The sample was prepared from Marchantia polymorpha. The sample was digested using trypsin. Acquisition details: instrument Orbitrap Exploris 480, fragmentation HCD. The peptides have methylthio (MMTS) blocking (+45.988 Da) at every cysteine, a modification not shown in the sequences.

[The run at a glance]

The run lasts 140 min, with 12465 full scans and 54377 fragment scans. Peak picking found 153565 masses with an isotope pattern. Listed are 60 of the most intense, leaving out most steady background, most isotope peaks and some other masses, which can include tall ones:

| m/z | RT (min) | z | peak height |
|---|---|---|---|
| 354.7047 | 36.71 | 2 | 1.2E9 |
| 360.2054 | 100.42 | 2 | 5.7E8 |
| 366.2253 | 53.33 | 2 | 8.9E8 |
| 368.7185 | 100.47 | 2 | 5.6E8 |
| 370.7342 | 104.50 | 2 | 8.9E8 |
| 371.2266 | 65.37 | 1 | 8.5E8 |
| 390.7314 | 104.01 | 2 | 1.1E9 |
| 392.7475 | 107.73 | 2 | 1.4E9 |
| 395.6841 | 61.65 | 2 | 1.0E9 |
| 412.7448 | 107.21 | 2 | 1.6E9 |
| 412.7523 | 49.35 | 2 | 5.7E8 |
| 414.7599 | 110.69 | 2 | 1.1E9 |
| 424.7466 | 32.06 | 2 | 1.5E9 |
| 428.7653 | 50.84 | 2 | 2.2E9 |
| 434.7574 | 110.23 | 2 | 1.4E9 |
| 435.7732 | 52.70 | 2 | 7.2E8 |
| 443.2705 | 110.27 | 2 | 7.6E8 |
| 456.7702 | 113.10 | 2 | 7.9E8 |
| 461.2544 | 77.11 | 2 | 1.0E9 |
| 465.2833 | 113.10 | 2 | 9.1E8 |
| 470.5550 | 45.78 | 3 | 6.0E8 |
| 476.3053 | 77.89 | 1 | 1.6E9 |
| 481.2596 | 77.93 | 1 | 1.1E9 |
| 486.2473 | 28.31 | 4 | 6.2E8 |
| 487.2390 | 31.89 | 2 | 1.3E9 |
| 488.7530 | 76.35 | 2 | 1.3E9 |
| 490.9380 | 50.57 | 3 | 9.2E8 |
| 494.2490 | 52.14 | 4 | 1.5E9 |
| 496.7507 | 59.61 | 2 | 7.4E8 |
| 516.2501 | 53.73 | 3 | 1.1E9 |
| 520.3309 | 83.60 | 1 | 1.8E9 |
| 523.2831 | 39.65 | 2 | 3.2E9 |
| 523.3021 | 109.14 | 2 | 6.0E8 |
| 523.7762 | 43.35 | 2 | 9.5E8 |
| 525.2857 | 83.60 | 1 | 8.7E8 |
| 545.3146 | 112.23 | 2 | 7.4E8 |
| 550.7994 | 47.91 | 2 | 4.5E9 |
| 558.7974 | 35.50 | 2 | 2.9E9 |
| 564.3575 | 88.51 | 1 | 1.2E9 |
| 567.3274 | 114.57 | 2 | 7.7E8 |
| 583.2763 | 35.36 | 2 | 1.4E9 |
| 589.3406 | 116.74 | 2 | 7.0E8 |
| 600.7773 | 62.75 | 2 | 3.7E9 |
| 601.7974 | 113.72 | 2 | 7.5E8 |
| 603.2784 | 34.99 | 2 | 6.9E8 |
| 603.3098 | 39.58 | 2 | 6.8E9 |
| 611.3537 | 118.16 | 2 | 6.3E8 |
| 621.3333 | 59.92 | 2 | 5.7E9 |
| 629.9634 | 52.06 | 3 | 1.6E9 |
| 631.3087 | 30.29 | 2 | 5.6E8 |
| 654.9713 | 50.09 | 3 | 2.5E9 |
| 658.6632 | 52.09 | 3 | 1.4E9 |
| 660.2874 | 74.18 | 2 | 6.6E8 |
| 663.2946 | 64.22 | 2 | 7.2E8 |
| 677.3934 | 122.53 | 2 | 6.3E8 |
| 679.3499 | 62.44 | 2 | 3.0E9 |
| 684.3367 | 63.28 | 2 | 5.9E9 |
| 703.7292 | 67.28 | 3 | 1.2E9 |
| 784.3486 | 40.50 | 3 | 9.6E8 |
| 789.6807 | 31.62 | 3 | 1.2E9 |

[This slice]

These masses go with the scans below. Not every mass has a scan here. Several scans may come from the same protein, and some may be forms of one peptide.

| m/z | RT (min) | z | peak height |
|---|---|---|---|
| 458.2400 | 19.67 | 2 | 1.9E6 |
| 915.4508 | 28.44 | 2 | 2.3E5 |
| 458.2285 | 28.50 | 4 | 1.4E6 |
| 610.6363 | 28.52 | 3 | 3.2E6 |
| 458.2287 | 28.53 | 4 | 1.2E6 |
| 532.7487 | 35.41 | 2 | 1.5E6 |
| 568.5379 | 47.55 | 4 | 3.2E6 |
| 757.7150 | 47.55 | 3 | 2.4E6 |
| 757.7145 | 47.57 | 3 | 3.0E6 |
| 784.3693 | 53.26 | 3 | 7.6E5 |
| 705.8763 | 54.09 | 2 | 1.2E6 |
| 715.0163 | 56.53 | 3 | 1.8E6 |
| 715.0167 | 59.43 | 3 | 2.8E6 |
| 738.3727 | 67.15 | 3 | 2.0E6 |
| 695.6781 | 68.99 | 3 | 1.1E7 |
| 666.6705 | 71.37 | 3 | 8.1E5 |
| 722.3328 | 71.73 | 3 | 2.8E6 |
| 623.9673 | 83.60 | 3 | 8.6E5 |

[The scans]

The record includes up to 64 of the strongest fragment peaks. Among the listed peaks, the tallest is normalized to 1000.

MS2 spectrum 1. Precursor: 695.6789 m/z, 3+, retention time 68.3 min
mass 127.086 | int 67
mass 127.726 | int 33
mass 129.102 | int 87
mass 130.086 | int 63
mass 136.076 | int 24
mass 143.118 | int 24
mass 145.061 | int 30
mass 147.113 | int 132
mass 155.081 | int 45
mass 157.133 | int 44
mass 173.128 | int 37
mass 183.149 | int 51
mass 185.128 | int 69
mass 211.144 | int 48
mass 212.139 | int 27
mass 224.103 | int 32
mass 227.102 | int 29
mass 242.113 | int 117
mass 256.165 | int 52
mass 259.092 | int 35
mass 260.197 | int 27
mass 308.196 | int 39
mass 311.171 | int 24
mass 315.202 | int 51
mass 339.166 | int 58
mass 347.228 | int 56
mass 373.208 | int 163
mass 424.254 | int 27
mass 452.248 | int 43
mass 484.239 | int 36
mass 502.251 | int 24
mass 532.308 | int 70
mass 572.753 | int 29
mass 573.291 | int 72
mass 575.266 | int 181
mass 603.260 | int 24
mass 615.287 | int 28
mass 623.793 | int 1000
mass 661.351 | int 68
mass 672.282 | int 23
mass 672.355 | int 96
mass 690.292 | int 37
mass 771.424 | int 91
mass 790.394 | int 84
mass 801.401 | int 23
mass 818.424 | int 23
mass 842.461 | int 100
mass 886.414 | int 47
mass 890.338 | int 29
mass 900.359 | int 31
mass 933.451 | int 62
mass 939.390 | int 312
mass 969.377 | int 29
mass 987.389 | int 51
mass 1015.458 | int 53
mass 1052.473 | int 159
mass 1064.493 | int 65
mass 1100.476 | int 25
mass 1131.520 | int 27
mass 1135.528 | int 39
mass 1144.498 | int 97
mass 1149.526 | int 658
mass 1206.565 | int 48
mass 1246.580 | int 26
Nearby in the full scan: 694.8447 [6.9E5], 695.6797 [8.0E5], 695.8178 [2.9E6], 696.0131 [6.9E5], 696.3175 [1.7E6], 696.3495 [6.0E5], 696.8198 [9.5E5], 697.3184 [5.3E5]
Peptide call: SKEEESPVEEVAVVAEPEK - firm
Source protein: Nop domain-containing protein (AXG93_3105s1200, A0A176WKQ4)
Explained peaks:
129.102  y1-H2O
130.086  y1-NH3
147.113  y1
373.208  y3
484.239  y4-H2O
502.251  y4
572.753  b10++
573.291  y5
575.266  a5
603.260  b5
672.282  b6-H2O
672.355  y6
690.292  b6
771.424  y7
842.461  y8
886.414  b8
1015.458  b9
1144.498  b10
Likely also present: SGPPLCEEGQSIK [z=2] - b2 145.061, b3 242.113, y2 260.197, b4 339.166, y3 347.228, b5 452.248, y5 532.308, y6 661.351, y7 790.394, y8 939.390, y9 1052.473, y10 1149.526, y11 1246.580

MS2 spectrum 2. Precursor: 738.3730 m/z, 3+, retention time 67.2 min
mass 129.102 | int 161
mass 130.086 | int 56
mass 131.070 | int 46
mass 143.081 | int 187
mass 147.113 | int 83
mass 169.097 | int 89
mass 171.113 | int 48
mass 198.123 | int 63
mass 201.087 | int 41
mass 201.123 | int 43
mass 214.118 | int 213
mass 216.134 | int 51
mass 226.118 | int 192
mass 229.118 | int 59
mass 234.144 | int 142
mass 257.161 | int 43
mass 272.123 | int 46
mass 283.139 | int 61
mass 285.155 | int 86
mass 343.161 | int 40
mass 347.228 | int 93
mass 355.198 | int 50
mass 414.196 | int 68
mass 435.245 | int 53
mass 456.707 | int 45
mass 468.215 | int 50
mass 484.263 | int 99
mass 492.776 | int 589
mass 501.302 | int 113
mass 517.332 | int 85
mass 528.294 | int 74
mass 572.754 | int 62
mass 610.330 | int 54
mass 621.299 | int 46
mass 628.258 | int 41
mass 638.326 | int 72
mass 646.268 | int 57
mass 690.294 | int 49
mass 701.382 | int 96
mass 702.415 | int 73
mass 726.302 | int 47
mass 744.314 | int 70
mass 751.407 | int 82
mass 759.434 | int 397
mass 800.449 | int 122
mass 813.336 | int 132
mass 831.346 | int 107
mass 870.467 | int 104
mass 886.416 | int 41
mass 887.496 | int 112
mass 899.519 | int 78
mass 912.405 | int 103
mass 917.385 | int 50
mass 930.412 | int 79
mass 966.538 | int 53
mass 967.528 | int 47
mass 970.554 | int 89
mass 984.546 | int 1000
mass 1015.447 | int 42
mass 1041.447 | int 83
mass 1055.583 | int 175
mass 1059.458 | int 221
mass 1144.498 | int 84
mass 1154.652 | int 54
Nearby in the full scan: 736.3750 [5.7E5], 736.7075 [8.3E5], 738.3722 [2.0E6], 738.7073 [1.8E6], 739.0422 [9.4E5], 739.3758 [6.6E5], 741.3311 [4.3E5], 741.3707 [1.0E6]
Compared with scan 1, the neutral mass is about 128.08 Da heavier. Shared peaks include that scan's b6, b8, b9, b10, b10++ and y1. Shifted by that mass: scan 1's y3 to 501.302 (y4 here), y5 to 701.382 (y6 here), y6 to 800.449 (y7 here), y7 to 899.519 (y8 here), y8 to 970.554 (y9 here).
Peptide call: SKEEESPVEEVAVVAEPEKK - firm
Source protein: Nop domain-containing protein (AXG93_3105s1200, A0A176WKQ4)
Explained peaks:
129.102  y1-H2O
130.086  y1-NH3
147.113  y1
198.123  b2-H2O
216.134  b2
501.302  y4
572.754  b10++
690.294  b6
701.382  y6
800.449  y7
886.416  b8
899.519  y8
970.554  y9
1015.447  b9
1144.498  b10

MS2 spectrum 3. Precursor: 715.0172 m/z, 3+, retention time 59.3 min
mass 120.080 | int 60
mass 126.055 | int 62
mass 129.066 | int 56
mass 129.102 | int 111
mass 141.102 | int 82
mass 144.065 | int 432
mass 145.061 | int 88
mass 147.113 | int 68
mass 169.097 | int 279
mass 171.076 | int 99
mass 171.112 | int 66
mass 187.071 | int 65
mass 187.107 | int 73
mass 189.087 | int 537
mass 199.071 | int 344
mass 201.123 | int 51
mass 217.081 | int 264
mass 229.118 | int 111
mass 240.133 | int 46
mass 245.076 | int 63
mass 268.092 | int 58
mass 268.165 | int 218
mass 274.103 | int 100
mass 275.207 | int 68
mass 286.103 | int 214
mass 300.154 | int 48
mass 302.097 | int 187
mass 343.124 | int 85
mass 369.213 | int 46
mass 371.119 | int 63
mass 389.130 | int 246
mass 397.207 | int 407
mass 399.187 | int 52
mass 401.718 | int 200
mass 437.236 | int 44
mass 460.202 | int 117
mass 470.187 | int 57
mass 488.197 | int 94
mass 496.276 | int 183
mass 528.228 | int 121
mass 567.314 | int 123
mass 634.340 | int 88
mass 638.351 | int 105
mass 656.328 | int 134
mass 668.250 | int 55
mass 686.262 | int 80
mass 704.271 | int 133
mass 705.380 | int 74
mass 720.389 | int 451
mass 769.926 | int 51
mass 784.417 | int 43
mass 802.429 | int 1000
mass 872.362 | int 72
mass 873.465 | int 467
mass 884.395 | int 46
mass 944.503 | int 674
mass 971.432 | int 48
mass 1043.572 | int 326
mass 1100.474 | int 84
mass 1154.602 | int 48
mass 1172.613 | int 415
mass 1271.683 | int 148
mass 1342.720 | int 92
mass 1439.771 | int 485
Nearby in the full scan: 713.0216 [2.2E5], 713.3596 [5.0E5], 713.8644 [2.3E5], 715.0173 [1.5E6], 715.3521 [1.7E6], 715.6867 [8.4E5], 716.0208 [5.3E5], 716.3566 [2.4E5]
Peptide call: DTSGEDVPAVEVAAPATEEKK - firm
Source protein: Nop domain-containing protein (AXG93_3105s1200, A0A176WKQ4)
Explained peaks:
129.102  y1-H2O
141.102  int. PA-CO
145.061  int. SG
147.113  y1
169.097  int. PA
171.112  int. AV
187.071  int. GE
189.087  a2
199.071  b2-H2O
201.123  int. VE-CO
217.081  b2
229.118  int. VE
240.133  int. AAP
245.076  int. ED
268.165  int. VPA
274.103  int. SGE
275.207  y2
286.103  b3-H2O
300.154  int. AVE
302.097  int. GED
343.124  b4-H2O
389.130  int. SGED
397.207  int. PAVE
399.187  int. PATE
401.718  y7++
437.236  y8++
496.276  int. PAVEV
528.228  int. PATEE
567.314  int. PAVEVA
634.340  y5
656.328  int. PATEEK
686.262  b7-H2O
704.271  b7
705.380  y6
720.389  y14++
769.926  y15++
784.417  y7-H2O
802.429  y7
872.362  b9
873.465  y8
944.503  y9
971.432  b10
1043.572  y10
1100.474  b11
1154.602  y11-H2O
1172.613  y11
1271.683  y12
1342.720  y13
1439.771  y14

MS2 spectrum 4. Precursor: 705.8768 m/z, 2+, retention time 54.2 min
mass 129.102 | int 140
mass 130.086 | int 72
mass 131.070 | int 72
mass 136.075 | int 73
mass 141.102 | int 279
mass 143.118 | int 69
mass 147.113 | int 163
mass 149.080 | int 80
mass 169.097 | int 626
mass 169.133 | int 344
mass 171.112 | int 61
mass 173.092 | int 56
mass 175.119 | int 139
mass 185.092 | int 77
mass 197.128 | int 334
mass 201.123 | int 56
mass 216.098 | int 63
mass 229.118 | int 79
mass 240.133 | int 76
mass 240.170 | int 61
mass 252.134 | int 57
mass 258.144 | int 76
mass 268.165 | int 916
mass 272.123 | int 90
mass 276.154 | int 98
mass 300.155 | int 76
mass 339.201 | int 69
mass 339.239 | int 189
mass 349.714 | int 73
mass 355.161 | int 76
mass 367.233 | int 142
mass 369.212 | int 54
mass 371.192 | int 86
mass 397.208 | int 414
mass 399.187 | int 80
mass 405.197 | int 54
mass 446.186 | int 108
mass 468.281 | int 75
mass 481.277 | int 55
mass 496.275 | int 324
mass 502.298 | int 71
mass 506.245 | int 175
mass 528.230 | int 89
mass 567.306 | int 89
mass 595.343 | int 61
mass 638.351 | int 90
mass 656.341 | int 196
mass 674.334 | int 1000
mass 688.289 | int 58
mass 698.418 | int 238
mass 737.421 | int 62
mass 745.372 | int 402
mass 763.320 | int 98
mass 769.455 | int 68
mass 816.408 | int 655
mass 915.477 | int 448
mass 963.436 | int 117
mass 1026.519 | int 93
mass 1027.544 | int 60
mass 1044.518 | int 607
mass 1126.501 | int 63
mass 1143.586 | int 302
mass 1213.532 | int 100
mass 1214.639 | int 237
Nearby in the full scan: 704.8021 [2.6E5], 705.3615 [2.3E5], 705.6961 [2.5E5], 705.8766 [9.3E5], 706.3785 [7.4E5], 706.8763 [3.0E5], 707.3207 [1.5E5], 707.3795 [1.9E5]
Peptide call: VPAVEVAAPATEEK - firm
Source protein: Nop domain-containing protein (AXG93_3105s1200, A0A176WKQ4)
Explained peaks:
129.102  y1-H2O
130.086  y1-NH3
141.102  int. PA-CO
143.118  int. AV-CO
147.113  y1
169.097  int. PA
169.133  a2
171.112  int. AV
173.092  int. AT
197.128  b2
201.123  int. VE-CO
229.118  int. VE
240.133  int. AAP
240.170  a3
258.144  y2-H2O
268.165  b3
276.154  y2
300.155  int. AVE
339.201  int. VAAP
339.239  a4
367.233  b4
371.192  int. EVAA
397.208  int. PAVE
399.187  int. PATE
405.197  y3
468.281  a5
496.275  b5
506.245  y4
528.230  int. PATEE
595.343  b6
656.341  y13++
674.334  y6
737.421  b8
745.372  y7
816.408  y8
915.477  y9
1044.518  y10
1143.586  y11

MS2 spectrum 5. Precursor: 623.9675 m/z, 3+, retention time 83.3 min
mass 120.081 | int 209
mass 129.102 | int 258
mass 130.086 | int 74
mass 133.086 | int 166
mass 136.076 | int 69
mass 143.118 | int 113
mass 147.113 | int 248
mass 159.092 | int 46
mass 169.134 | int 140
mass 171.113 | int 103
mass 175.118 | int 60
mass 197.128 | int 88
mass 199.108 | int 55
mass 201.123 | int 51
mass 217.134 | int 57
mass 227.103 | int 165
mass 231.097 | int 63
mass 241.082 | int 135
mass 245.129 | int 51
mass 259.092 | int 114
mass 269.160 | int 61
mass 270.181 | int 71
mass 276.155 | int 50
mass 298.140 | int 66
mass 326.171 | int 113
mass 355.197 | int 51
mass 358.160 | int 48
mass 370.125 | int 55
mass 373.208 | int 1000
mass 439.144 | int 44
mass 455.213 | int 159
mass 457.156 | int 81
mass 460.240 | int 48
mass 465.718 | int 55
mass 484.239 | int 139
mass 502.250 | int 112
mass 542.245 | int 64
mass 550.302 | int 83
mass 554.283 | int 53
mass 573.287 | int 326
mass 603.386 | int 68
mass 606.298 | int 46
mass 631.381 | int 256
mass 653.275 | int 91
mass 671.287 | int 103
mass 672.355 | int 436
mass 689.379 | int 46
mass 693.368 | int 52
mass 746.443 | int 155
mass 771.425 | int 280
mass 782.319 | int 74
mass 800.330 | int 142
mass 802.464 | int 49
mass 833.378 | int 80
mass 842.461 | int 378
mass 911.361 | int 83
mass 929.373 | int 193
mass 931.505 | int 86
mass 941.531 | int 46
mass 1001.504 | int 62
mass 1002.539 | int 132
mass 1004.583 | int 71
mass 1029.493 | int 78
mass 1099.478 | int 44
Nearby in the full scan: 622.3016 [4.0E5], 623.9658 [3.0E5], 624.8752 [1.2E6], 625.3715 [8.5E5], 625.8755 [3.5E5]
Relative to scan 1, this peptide measures about 215.13 Da lighter. Shared peaks include scan 1's y1, y3, y4, y5, y6, y7 and y8. Moved by the same mass: scan 1's b8 to 671.287 (b6 here), b9 to 800.330 (b7 here), b10 to 929.373 (b8 here).
Peptide call: EEESPVEEVAVVAEPEK - firm
Source protein: Nop domain-containing protein (AXG93_3105s1200, A0A176WKQ4)
Explained peaks:
129.102  y1-H2O
130.086  y1-NH3
143.118  int. VA-CO
147.113  y1
169.134  int. PV-CO
171.113  int. VA
197.128  int. PV
199.108  int. EP-CO
227.103  int. EP
231.097  a2
241.082  b2-H2O
259.092  b2
270.181  int. VAV
276.155  y2
298.140  int. AEP
326.171  int. PVE
355.197  y3-H2O
358.160  int. VEE
370.125  b3-H2O
373.208  y3
455.213  int. PVEE
457.156  b4-H2O
484.239  y4-H2O
502.250  y4
554.283  int. PVEEV
573.287  y5
653.275  b6-H2O
671.287  b6
672.355  y6
771.425  y7
782.319  b7-H2O
800.330  b7
842.461  y8
911.361  b8-H2O
929.373  b8
941.531  y9
1099.478  b10

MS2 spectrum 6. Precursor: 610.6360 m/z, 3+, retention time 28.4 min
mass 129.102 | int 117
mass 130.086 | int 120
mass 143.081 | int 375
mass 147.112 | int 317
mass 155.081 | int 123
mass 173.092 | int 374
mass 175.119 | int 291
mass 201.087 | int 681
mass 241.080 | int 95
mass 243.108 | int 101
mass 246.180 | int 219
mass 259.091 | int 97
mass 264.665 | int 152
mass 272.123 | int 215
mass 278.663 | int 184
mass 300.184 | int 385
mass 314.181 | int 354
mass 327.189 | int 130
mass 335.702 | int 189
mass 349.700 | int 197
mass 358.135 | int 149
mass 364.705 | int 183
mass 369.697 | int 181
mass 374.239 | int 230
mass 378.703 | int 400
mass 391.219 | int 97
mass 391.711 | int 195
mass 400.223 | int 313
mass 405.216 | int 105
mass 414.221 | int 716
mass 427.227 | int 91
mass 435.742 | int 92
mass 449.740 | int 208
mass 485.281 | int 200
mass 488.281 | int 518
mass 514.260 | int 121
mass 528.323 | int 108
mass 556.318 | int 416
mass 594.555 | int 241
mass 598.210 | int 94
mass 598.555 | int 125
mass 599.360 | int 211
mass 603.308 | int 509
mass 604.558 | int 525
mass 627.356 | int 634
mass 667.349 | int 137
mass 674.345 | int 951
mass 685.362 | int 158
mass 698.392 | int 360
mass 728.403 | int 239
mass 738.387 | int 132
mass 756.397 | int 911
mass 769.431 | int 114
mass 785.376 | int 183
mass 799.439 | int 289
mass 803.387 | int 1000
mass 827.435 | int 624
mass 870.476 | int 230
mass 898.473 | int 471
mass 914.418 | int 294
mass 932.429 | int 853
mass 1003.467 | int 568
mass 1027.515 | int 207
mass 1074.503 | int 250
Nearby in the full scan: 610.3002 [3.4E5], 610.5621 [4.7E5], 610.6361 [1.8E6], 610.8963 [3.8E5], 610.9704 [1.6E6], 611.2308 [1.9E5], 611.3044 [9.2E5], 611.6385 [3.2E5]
Peptide call: RKAEAAEAAEEADNGAVK - firm
Source protein: Nop domain-containing protein (AXG93_3105s1200, A0A176WKQ4)
Explained peaks:
129.102  y1-H2O
130.086  y1-NH3
143.081  int. AA
147.112  y1
173.092  int. AE-CO
201.087  int. AE
241.080  int. EE-H2O
243.108  int. NGA
246.180  y2
259.091  int. EE
272.123  int. AEA
278.663  b5++
314.181  b6++
358.135  int. ADNG
369.697  b7-H2O++
374.239  y4
378.703  b7++
405.216  b8-H2O++
414.221  b8++
449.740  b9++
485.281  b4
488.281  y5
514.260  b10++
528.323  a5
556.318  b5
599.360  a6
603.308  y6
627.356  b6
674.345  y7
728.403  a7
738.387  b7-H2O
756.397  b7
785.376  y8-H2O
799.439  a8
803.387  y8
827.435  b8
870.476  a9
898.473  b9
914.418  y9-H2O
932.429  y9
1003.467  y10
1027.515  b10
1074.503  y11

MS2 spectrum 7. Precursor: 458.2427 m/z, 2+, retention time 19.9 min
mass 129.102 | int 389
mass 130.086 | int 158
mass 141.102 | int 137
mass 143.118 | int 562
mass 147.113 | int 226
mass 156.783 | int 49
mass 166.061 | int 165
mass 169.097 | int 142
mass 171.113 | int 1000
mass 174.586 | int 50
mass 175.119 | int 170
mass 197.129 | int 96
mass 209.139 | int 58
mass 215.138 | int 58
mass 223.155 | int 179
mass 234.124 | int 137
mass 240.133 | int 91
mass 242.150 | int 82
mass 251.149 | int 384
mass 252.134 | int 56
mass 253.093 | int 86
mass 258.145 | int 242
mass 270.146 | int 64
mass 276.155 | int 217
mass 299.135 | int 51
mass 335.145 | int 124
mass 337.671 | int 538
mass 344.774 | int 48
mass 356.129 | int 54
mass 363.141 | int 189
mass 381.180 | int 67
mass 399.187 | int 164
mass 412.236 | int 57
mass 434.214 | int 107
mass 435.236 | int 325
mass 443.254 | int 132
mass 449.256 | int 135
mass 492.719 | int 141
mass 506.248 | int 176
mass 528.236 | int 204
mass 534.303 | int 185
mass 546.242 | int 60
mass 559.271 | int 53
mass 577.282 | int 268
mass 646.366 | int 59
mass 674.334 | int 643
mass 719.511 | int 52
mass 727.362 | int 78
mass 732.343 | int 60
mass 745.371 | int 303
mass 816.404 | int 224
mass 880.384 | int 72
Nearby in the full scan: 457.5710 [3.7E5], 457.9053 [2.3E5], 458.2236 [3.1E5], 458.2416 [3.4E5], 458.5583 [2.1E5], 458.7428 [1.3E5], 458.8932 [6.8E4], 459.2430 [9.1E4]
Relative to scan 4, the neutral mass is about 495.27 Da lighter. Shared peaks include that scan's y1, y2, y4, y6, y7 and y8. Moved by the same mass: scan 4's b8 to 242.150 (b3 here).
Peptide call: VAAPATEEK - firm
Source protein: Nop domain-containing protein (AXG93_3105s1200, A0A176WKQ4)
Explained peaks:
129.102  y1-H2O
130.086  y1-NH3
141.102  int. AP-CO
143.118  a2
147.113  y1
169.097  int. AP
171.113  b2
240.133  int. AAP
242.150  b3
252.134  int. PAT-H2O
258.145  y2-H2O
270.146  int. PAT
276.155  y2
337.671  y6++
399.187  int. PATE
506.248  y4
559.271  y5-H2O
577.282  y5
674.334  y6
727.362  y7-H2O
745.371  y7
816.404  y8

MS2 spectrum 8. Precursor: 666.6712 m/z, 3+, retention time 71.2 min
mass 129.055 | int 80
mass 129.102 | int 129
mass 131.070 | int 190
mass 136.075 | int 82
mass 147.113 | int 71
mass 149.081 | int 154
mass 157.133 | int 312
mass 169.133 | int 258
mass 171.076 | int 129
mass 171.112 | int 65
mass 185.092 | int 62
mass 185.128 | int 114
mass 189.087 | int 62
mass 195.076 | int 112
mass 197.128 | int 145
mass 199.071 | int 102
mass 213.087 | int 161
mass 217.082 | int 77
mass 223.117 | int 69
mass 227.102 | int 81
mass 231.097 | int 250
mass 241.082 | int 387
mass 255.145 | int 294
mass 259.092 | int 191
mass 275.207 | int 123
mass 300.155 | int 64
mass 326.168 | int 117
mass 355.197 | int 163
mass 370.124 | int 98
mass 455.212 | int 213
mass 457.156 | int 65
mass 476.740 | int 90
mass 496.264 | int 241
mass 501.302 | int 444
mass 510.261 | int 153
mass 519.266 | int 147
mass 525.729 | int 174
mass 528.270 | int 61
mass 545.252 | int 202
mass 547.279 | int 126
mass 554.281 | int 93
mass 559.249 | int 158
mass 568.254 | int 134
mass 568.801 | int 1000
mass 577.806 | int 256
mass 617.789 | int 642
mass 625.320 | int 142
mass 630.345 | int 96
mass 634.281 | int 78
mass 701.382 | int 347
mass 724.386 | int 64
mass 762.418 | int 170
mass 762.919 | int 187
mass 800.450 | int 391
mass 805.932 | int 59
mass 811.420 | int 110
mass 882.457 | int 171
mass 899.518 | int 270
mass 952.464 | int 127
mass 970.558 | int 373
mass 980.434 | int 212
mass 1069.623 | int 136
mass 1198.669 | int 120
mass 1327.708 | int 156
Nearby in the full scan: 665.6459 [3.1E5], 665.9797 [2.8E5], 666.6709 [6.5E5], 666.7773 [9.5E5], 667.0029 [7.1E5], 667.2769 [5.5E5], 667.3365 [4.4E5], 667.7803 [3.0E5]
Compared with scan 5, this peptide measures about 128.11 Da heavier. Recurring here: scan 5's b2 and y1. Moved by the same mass: scan 5's y5 to 701.382 (y6 here), y6 to 800.450 (y7 here), y7 to 899.518 (y8 here), y8 to 970.558 (y9 here), y9 to 1069.623 (y10 here).
Peptide call: EEESPVEEVAVVAEPEKK - good
Source protein: Nop domain-containing protein (AXG93_3105s1200, A0A176WKQ4)
Explained peaks:
129.102  y1-H2O
147.113  y1
231.097  a2
241.082  b2-H2O
259.092  b2
275.207  y2
300.155  int. EVA
326.168  int. PVE
355.197  int. PEK
370.124  b3-H2O
455.212  int. PVEE
457.156  b4-H2O
501.302  y4
554.281  int. PVEEV
625.320  int. PVEEVA
630.345  y5
701.382  y6
762.418  y14++
762.919  y14++ isotope
800.450  y7
805.932  y15++
899.518  y8
970.558  y9
1069.623  y10
1198.669  y11
1327.708  y12

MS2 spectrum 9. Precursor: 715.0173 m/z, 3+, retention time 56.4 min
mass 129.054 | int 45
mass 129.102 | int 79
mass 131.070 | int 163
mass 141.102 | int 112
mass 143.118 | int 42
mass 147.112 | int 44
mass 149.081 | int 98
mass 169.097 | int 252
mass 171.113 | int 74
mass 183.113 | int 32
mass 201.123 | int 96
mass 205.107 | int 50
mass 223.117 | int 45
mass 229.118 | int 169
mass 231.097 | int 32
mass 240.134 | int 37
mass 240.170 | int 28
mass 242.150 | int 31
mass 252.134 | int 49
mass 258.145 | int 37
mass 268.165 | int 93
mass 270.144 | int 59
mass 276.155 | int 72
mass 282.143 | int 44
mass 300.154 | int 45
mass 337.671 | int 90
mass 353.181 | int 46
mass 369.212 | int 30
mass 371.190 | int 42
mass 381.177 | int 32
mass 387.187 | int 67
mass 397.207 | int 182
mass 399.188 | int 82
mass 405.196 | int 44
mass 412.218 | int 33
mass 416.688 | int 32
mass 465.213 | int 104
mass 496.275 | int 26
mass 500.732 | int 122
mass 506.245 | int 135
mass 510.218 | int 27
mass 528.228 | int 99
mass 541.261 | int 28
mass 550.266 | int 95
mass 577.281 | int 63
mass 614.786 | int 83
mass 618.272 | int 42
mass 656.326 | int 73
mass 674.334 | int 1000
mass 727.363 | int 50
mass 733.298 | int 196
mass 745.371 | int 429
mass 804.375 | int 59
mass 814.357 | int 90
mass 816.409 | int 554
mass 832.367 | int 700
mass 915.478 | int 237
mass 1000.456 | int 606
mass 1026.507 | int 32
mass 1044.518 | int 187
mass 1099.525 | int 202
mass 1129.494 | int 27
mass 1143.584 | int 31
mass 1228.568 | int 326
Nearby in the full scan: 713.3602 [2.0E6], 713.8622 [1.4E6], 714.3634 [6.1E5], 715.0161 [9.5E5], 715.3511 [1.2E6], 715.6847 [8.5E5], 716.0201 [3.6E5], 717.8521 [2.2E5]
Against scan 4, the neutral mass is about 732.29 Da heavier. Recurring here: scan 4's y3, y4, y6, y7, y8, y9, y10 and y11. Shifted by that mass: scan 4's b3 to 1000.456 (b10 here), b4 to 1099.525 (b11 here), b5 to 1228.568 (b12 here).
Peptide call: KDTSGEDVPAVEVAAPATEEK - firm
Source protein: Nop domain-containing protein (AXG93_3105s1200, A0A176WKQ4)
Explained peaks:
129.102  y1-H2O
141.102  int. PA-CO
143.118  int. AV-CO
147.112  y1
169.097  int. PA
171.113  int. AV
201.123  int. VE-CO
229.118  int. VE
231.097  int. TE
240.134  int. AAP
242.150  int. VAA
252.134  int. PAT-H2O
258.145  y2-H2O
268.165  int. VPA
270.144  int. PAT
276.155  y2
282.143  int. AVE-H2O
300.154  int. AVE
337.671  y6++
371.190  int. EVAA
387.187  y3-H2O
397.207  int. PAVE
399.188  int. PATE
405.196  y3
416.688  b8++
465.213  b9++
496.275  int. PAVEV
500.732  b10++
506.245  y4
528.228  int. PATEE
541.261  b11-H2O++
550.266  b11++
577.281  y5
614.786  b12++
618.272  b6
656.326  y6-H2O
674.334  y6
727.363  y7-H2O
733.298  b7
745.371  y7
804.375  a8
814.357  b8-H2O
816.409  y8
832.367  b8
915.478  y9
1000.456  b10
1026.507  y10-H2O
1044.518  y10
1099.525  b11
1143.584  y11
1228.568  b12

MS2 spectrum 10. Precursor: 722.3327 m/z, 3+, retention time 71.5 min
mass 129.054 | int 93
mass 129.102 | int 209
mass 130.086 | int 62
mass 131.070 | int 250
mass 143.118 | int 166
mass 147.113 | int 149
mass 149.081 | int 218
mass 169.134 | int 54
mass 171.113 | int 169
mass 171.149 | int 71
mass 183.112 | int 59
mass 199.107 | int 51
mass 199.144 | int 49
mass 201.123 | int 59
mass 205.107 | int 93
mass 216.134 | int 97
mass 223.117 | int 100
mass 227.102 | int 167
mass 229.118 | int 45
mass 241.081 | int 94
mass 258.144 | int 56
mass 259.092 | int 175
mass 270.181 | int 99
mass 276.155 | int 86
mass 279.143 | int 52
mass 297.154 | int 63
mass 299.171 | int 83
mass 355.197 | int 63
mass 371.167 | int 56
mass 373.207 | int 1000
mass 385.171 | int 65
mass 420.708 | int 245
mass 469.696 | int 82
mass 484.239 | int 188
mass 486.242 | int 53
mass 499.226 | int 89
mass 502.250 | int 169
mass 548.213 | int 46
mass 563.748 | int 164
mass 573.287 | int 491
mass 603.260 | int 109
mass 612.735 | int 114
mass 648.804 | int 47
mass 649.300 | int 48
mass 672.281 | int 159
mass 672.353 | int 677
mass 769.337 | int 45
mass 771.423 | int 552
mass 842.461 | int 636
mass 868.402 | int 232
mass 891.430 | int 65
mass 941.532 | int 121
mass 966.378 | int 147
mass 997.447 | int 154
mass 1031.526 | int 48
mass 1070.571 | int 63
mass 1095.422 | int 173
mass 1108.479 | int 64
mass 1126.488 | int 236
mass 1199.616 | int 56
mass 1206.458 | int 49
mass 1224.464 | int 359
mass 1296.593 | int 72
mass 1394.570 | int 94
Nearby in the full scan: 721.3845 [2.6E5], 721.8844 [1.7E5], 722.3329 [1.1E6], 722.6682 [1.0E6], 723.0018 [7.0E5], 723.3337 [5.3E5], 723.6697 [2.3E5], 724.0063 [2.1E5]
Compared with scan 1, the neutral mass is about 79.96 Da heavier. Shared peaks include scan 1's b5, y1, y3, y4, y5, y6, y7 and y8. Moved by the same mass, divided by the ion's charge: that scan's b8 to 966.378, b9 to 1095.422, b10 to 1224.464, b10++ to 612.735.
Peptide call: SKEEES[Phospho]PVEEVAVVAEPEK - firm
Source protein: Nop domain-containing protein (AXG93_3105s1200, A0A176WKQ4)
Explained peaks:
129.102  y1-H2O
130.086  y1-NH3
143.118  int. VA-CO
147.113  y1
171.113  int. VA
171.149  int. VV-CO
199.107  b2-NH3
199.144  int. VV
201.123  int. VE-CO
216.134  b2
227.102  int. EP
229.118  int. VE
241.081  int. EE-H2O
258.144  y2-H2O
259.092  int. EE
270.181  int. VAV
276.155  y2
355.197  y3-H2O
373.207  y3
385.171  b7-H3PO4++
484.239  y4-H2O
499.226  b9-H3PO4++
502.250  y4
548.213  b9++
563.748  b10-H3PO4++
573.287  y5
603.260  b5
612.735  b10++
648.804  b12-H3PO4++
649.300  b12-H3PO4++ isotope
672.281  b6-H3PO4
672.353  y6
769.337  b7-H3PO4
771.423  y7
842.461  y8
868.402  b8-H3PO4
941.532  y9
966.378  b8
997.447  b9-H3PO4
1070.571  y10
1095.422  b9
1126.488  b10-H3PO4
1199.616  y11
1206.458  b10-H2O
1224.464  b10
1296.593  b12-H3PO4
1394.570  b12

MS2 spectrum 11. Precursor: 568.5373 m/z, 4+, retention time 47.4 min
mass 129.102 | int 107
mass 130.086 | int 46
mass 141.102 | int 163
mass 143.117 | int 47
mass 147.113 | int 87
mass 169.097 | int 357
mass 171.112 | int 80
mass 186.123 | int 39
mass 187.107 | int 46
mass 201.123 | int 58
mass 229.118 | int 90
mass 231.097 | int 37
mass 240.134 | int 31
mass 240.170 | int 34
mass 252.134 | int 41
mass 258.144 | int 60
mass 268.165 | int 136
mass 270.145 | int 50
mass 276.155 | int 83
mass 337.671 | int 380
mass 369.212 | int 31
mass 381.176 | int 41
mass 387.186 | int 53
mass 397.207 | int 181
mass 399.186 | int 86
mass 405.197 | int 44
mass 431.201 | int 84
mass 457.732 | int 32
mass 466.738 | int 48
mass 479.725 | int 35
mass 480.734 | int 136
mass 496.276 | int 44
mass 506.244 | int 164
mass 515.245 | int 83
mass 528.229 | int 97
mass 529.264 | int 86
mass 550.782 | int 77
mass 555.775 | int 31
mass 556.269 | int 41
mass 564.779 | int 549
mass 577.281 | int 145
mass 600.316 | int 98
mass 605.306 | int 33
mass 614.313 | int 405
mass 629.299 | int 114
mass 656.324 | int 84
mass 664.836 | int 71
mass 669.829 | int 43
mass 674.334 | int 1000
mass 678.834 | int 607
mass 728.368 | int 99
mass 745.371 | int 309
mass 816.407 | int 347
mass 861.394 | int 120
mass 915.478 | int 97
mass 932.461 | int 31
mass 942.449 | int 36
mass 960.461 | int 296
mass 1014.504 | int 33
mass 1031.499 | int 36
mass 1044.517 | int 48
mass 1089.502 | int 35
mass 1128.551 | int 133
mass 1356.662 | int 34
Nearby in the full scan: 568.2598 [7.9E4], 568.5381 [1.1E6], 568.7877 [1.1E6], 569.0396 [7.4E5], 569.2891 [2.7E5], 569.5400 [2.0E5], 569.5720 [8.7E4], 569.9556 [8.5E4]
Relative to scan 9, the neutral mass is about 128.09 Da heavier. The peaks in common include that scan's y4, y5, y6, y6++, y7, y8, y9 and y10. Shifted by that mass, divided by the ion's charge: that scan's b7 to 861.394 (b8 here), b8 to 960.461 (b9 here), b8++ to 480.734 (b9++ here), b9++ to 529.264 (b10++ here), b10 to 1128.551 (b11 here).
Peptide call: KKDTSGEDVPAVEVAAPATEEK - firm
Source protein: Nop domain-containing protein (AXG93_3105s1200, A0A176WKQ4)
Explained peaks:
129.102  b2++
130.086  y1-NH3
141.102  int. PA-CO
143.117  int. AV-CO
147.113  y1
169.097  int. PA
171.112  int. AV
201.123  int. VE-CO
229.118  int. VE
231.097  int. TE
240.134  int. AAP
240.170  b2-NH3
252.134  int. PAT-H2O
258.144  y2-H2O
268.165  int. VPA
270.145  int. PAT
276.155  y2
337.671  y6++
387.186  y3-H2O
397.207  int. PAVE
399.186  int. PATE
405.197  y3
431.201  b8++
480.734  b9++
496.276  int. PAVEV
506.244  y4
528.229  int. PATEE
529.264  b10++
555.775  b11-H2O++
556.269  b11-NH3++
564.779  b11++
577.281  y5
605.306  b12-H2O++
614.313  b12++
656.324  y6-H2O
669.829  b13-H2O++
674.334  y6
678.834  b13++
728.368  b14++
745.371  y7
816.407  y8
861.394  b8
915.478  y9
932.461  a9
942.449  b9-H2O
960.461  b9
1044.517  y10
1128.551  b11
1356.662  b13

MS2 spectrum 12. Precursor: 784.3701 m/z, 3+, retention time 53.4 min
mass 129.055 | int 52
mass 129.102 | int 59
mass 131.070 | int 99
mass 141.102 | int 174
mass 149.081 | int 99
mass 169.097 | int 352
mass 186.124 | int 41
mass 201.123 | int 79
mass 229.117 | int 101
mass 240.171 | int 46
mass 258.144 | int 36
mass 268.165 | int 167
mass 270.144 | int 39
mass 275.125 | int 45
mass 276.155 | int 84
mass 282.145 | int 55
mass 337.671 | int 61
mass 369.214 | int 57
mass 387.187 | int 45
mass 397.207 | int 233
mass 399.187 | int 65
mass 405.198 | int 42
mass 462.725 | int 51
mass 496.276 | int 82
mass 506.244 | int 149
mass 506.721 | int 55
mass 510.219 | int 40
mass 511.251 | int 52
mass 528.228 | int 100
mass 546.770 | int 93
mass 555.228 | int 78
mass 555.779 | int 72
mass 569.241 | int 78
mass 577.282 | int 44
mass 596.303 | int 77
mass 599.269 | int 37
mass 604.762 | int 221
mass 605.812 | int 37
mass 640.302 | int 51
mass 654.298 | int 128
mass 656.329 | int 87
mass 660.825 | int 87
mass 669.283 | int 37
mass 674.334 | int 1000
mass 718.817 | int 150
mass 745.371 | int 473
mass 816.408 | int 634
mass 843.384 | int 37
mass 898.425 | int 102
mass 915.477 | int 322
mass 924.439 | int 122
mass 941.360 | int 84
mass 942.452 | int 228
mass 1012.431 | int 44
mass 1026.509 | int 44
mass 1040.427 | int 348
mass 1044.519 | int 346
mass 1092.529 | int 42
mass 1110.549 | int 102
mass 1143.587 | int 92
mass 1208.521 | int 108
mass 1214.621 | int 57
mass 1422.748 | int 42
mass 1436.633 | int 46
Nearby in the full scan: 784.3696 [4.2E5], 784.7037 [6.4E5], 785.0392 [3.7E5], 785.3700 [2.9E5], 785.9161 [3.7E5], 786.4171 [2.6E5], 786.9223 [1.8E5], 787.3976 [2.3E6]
Relative to scan 11, this peptide measures about 79.97 Da heavier. Recurring here: scan 11's y4, y5, y6, y6++, y7, y8, y9 and y10. Moved by the same mass, divided by the ion's charge: scan 11's b8 to 941.360, b9 to 1040.427, b10++ to 569.241, b11 to 1208.521, b11++ to 604.762.
Peptide call: KKDTS[Phospho]GEDVPAVEVAAPATEEK - fair / KKDT[Phospho]SGEDVPAVEVAAPATEEK - speculative
These differ only in where the modification sits.
Source protein: Nop domain-containing protein (AXG93_3105s1200, A0A176WKQ4)
Explained peaks (best match):
129.102  b2++
141.102  int. PA-CO
169.097  int. PA
201.123  int. VE-CO
229.117  int. VE
240.171  b2-NH3
258.144  y2-H2O
268.165  int. VPA
270.144  int. PAT
276.155  y2
337.671  y6++
387.187  y3-H2O
397.207  int. PAVE
399.187  int. PATE
405.198  y3
496.276  int. PAVEV
506.244  y4
528.228  int. PATEE
555.779  b11-H3PO4++
569.241  b10++
577.282  y5
604.762  b11++
654.298  b12++
656.329  y6-H2O
674.334  y6
718.817  b13++
745.371  y7
816.408  y8
843.384  b8-H3PO4
915.477  y9
941.360  b8
942.452  b9-H3PO4
1012.431  a9
1026.509  y10-H2O
1040.427  b9
1044.519  y10
1110.549  b11-H3PO4
1143.587  y11
1208.521  b11
1214.621  y12
1436.633  b13

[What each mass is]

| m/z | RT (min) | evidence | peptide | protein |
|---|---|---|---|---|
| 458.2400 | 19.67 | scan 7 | VAAPATEEK | Nop domain-containing protein (A0A176WKQ4) |
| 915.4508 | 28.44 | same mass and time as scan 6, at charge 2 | RKAEAAEAAEEADNGAVK | Nop domain-containing protein (A0A176WKQ4) |
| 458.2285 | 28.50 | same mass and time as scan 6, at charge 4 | RKAEAAEAAEEADNGAVK | Nop domain-containing protein (A0A176WKQ4) |
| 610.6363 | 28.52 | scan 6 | RKAEAAEAAEEADNGAVK | Nop domain-containing protein (A0A176WKQ4) |
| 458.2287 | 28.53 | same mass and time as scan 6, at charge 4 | RKAEAAEAAEEADNGAVK | Nop domain-containing protein (A0A176WKQ4) |
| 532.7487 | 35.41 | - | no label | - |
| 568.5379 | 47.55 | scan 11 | KKDTSGEDVPAVEVAAPATEEK | Nop domain-containing protein (A0A176WKQ4) |
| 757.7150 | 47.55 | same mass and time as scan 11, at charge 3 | KKDTSGEDVPAVEVAAPATEEK | Nop domain-containing protein (A0A176WKQ4) |
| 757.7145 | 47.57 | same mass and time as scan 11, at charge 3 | KKDTSGEDVPAVEVAAPATEEK | Nop domain-containing protein (A0A176WKQ4) |
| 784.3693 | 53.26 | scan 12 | KKDTS[Phospho]GEDVPAVEVAAPATEEK (site uncertain) | Nop domain-containing protein (A0A176WKQ4) |
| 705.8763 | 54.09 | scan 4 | VPAVEVAAPATEEK | Nop domain-containing protein (A0A176WKQ4) |
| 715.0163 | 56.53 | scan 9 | KDTSGEDVPAVEVAAPATEEK | Nop domain-containing protein (A0A176WKQ4) |
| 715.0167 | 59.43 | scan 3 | DTSGEDVPAVEVAAPATEEKK | Nop domain-containing protein (A0A176WKQ4) |
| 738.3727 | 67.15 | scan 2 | SKEEESPVEEVAVVAEPEKK | Nop domain-containing protein (A0A176WKQ4) |
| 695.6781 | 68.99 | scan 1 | SKEEESPVEEVAVVAEPEK | Nop domain-containing protein (A0A176WKQ4) |
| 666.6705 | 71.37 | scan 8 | EEESPVEEVAVVAEPEKK | Nop domain-containing protein (A0A176WKQ4) |
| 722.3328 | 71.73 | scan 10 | SKEEES[Phospho]PVEEVAVVAEPEK | Nop domain-containing protein (A0A176WKQ4) |
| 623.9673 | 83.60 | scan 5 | EEESPVEEVAVVAEPEK | Nop domain-containing protein (A0A176WKQ4) |

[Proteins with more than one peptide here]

- Scans 1, 2, 3, 4, 5, 6, 7, 8, 9, 10, 11 and 12: 10 peptides of Nop domain-containing protein (AXG93_3105s1200, A0A176WKQ4). These scans cover residues 556-575, 579-601 and 605-622 of its 634 residues.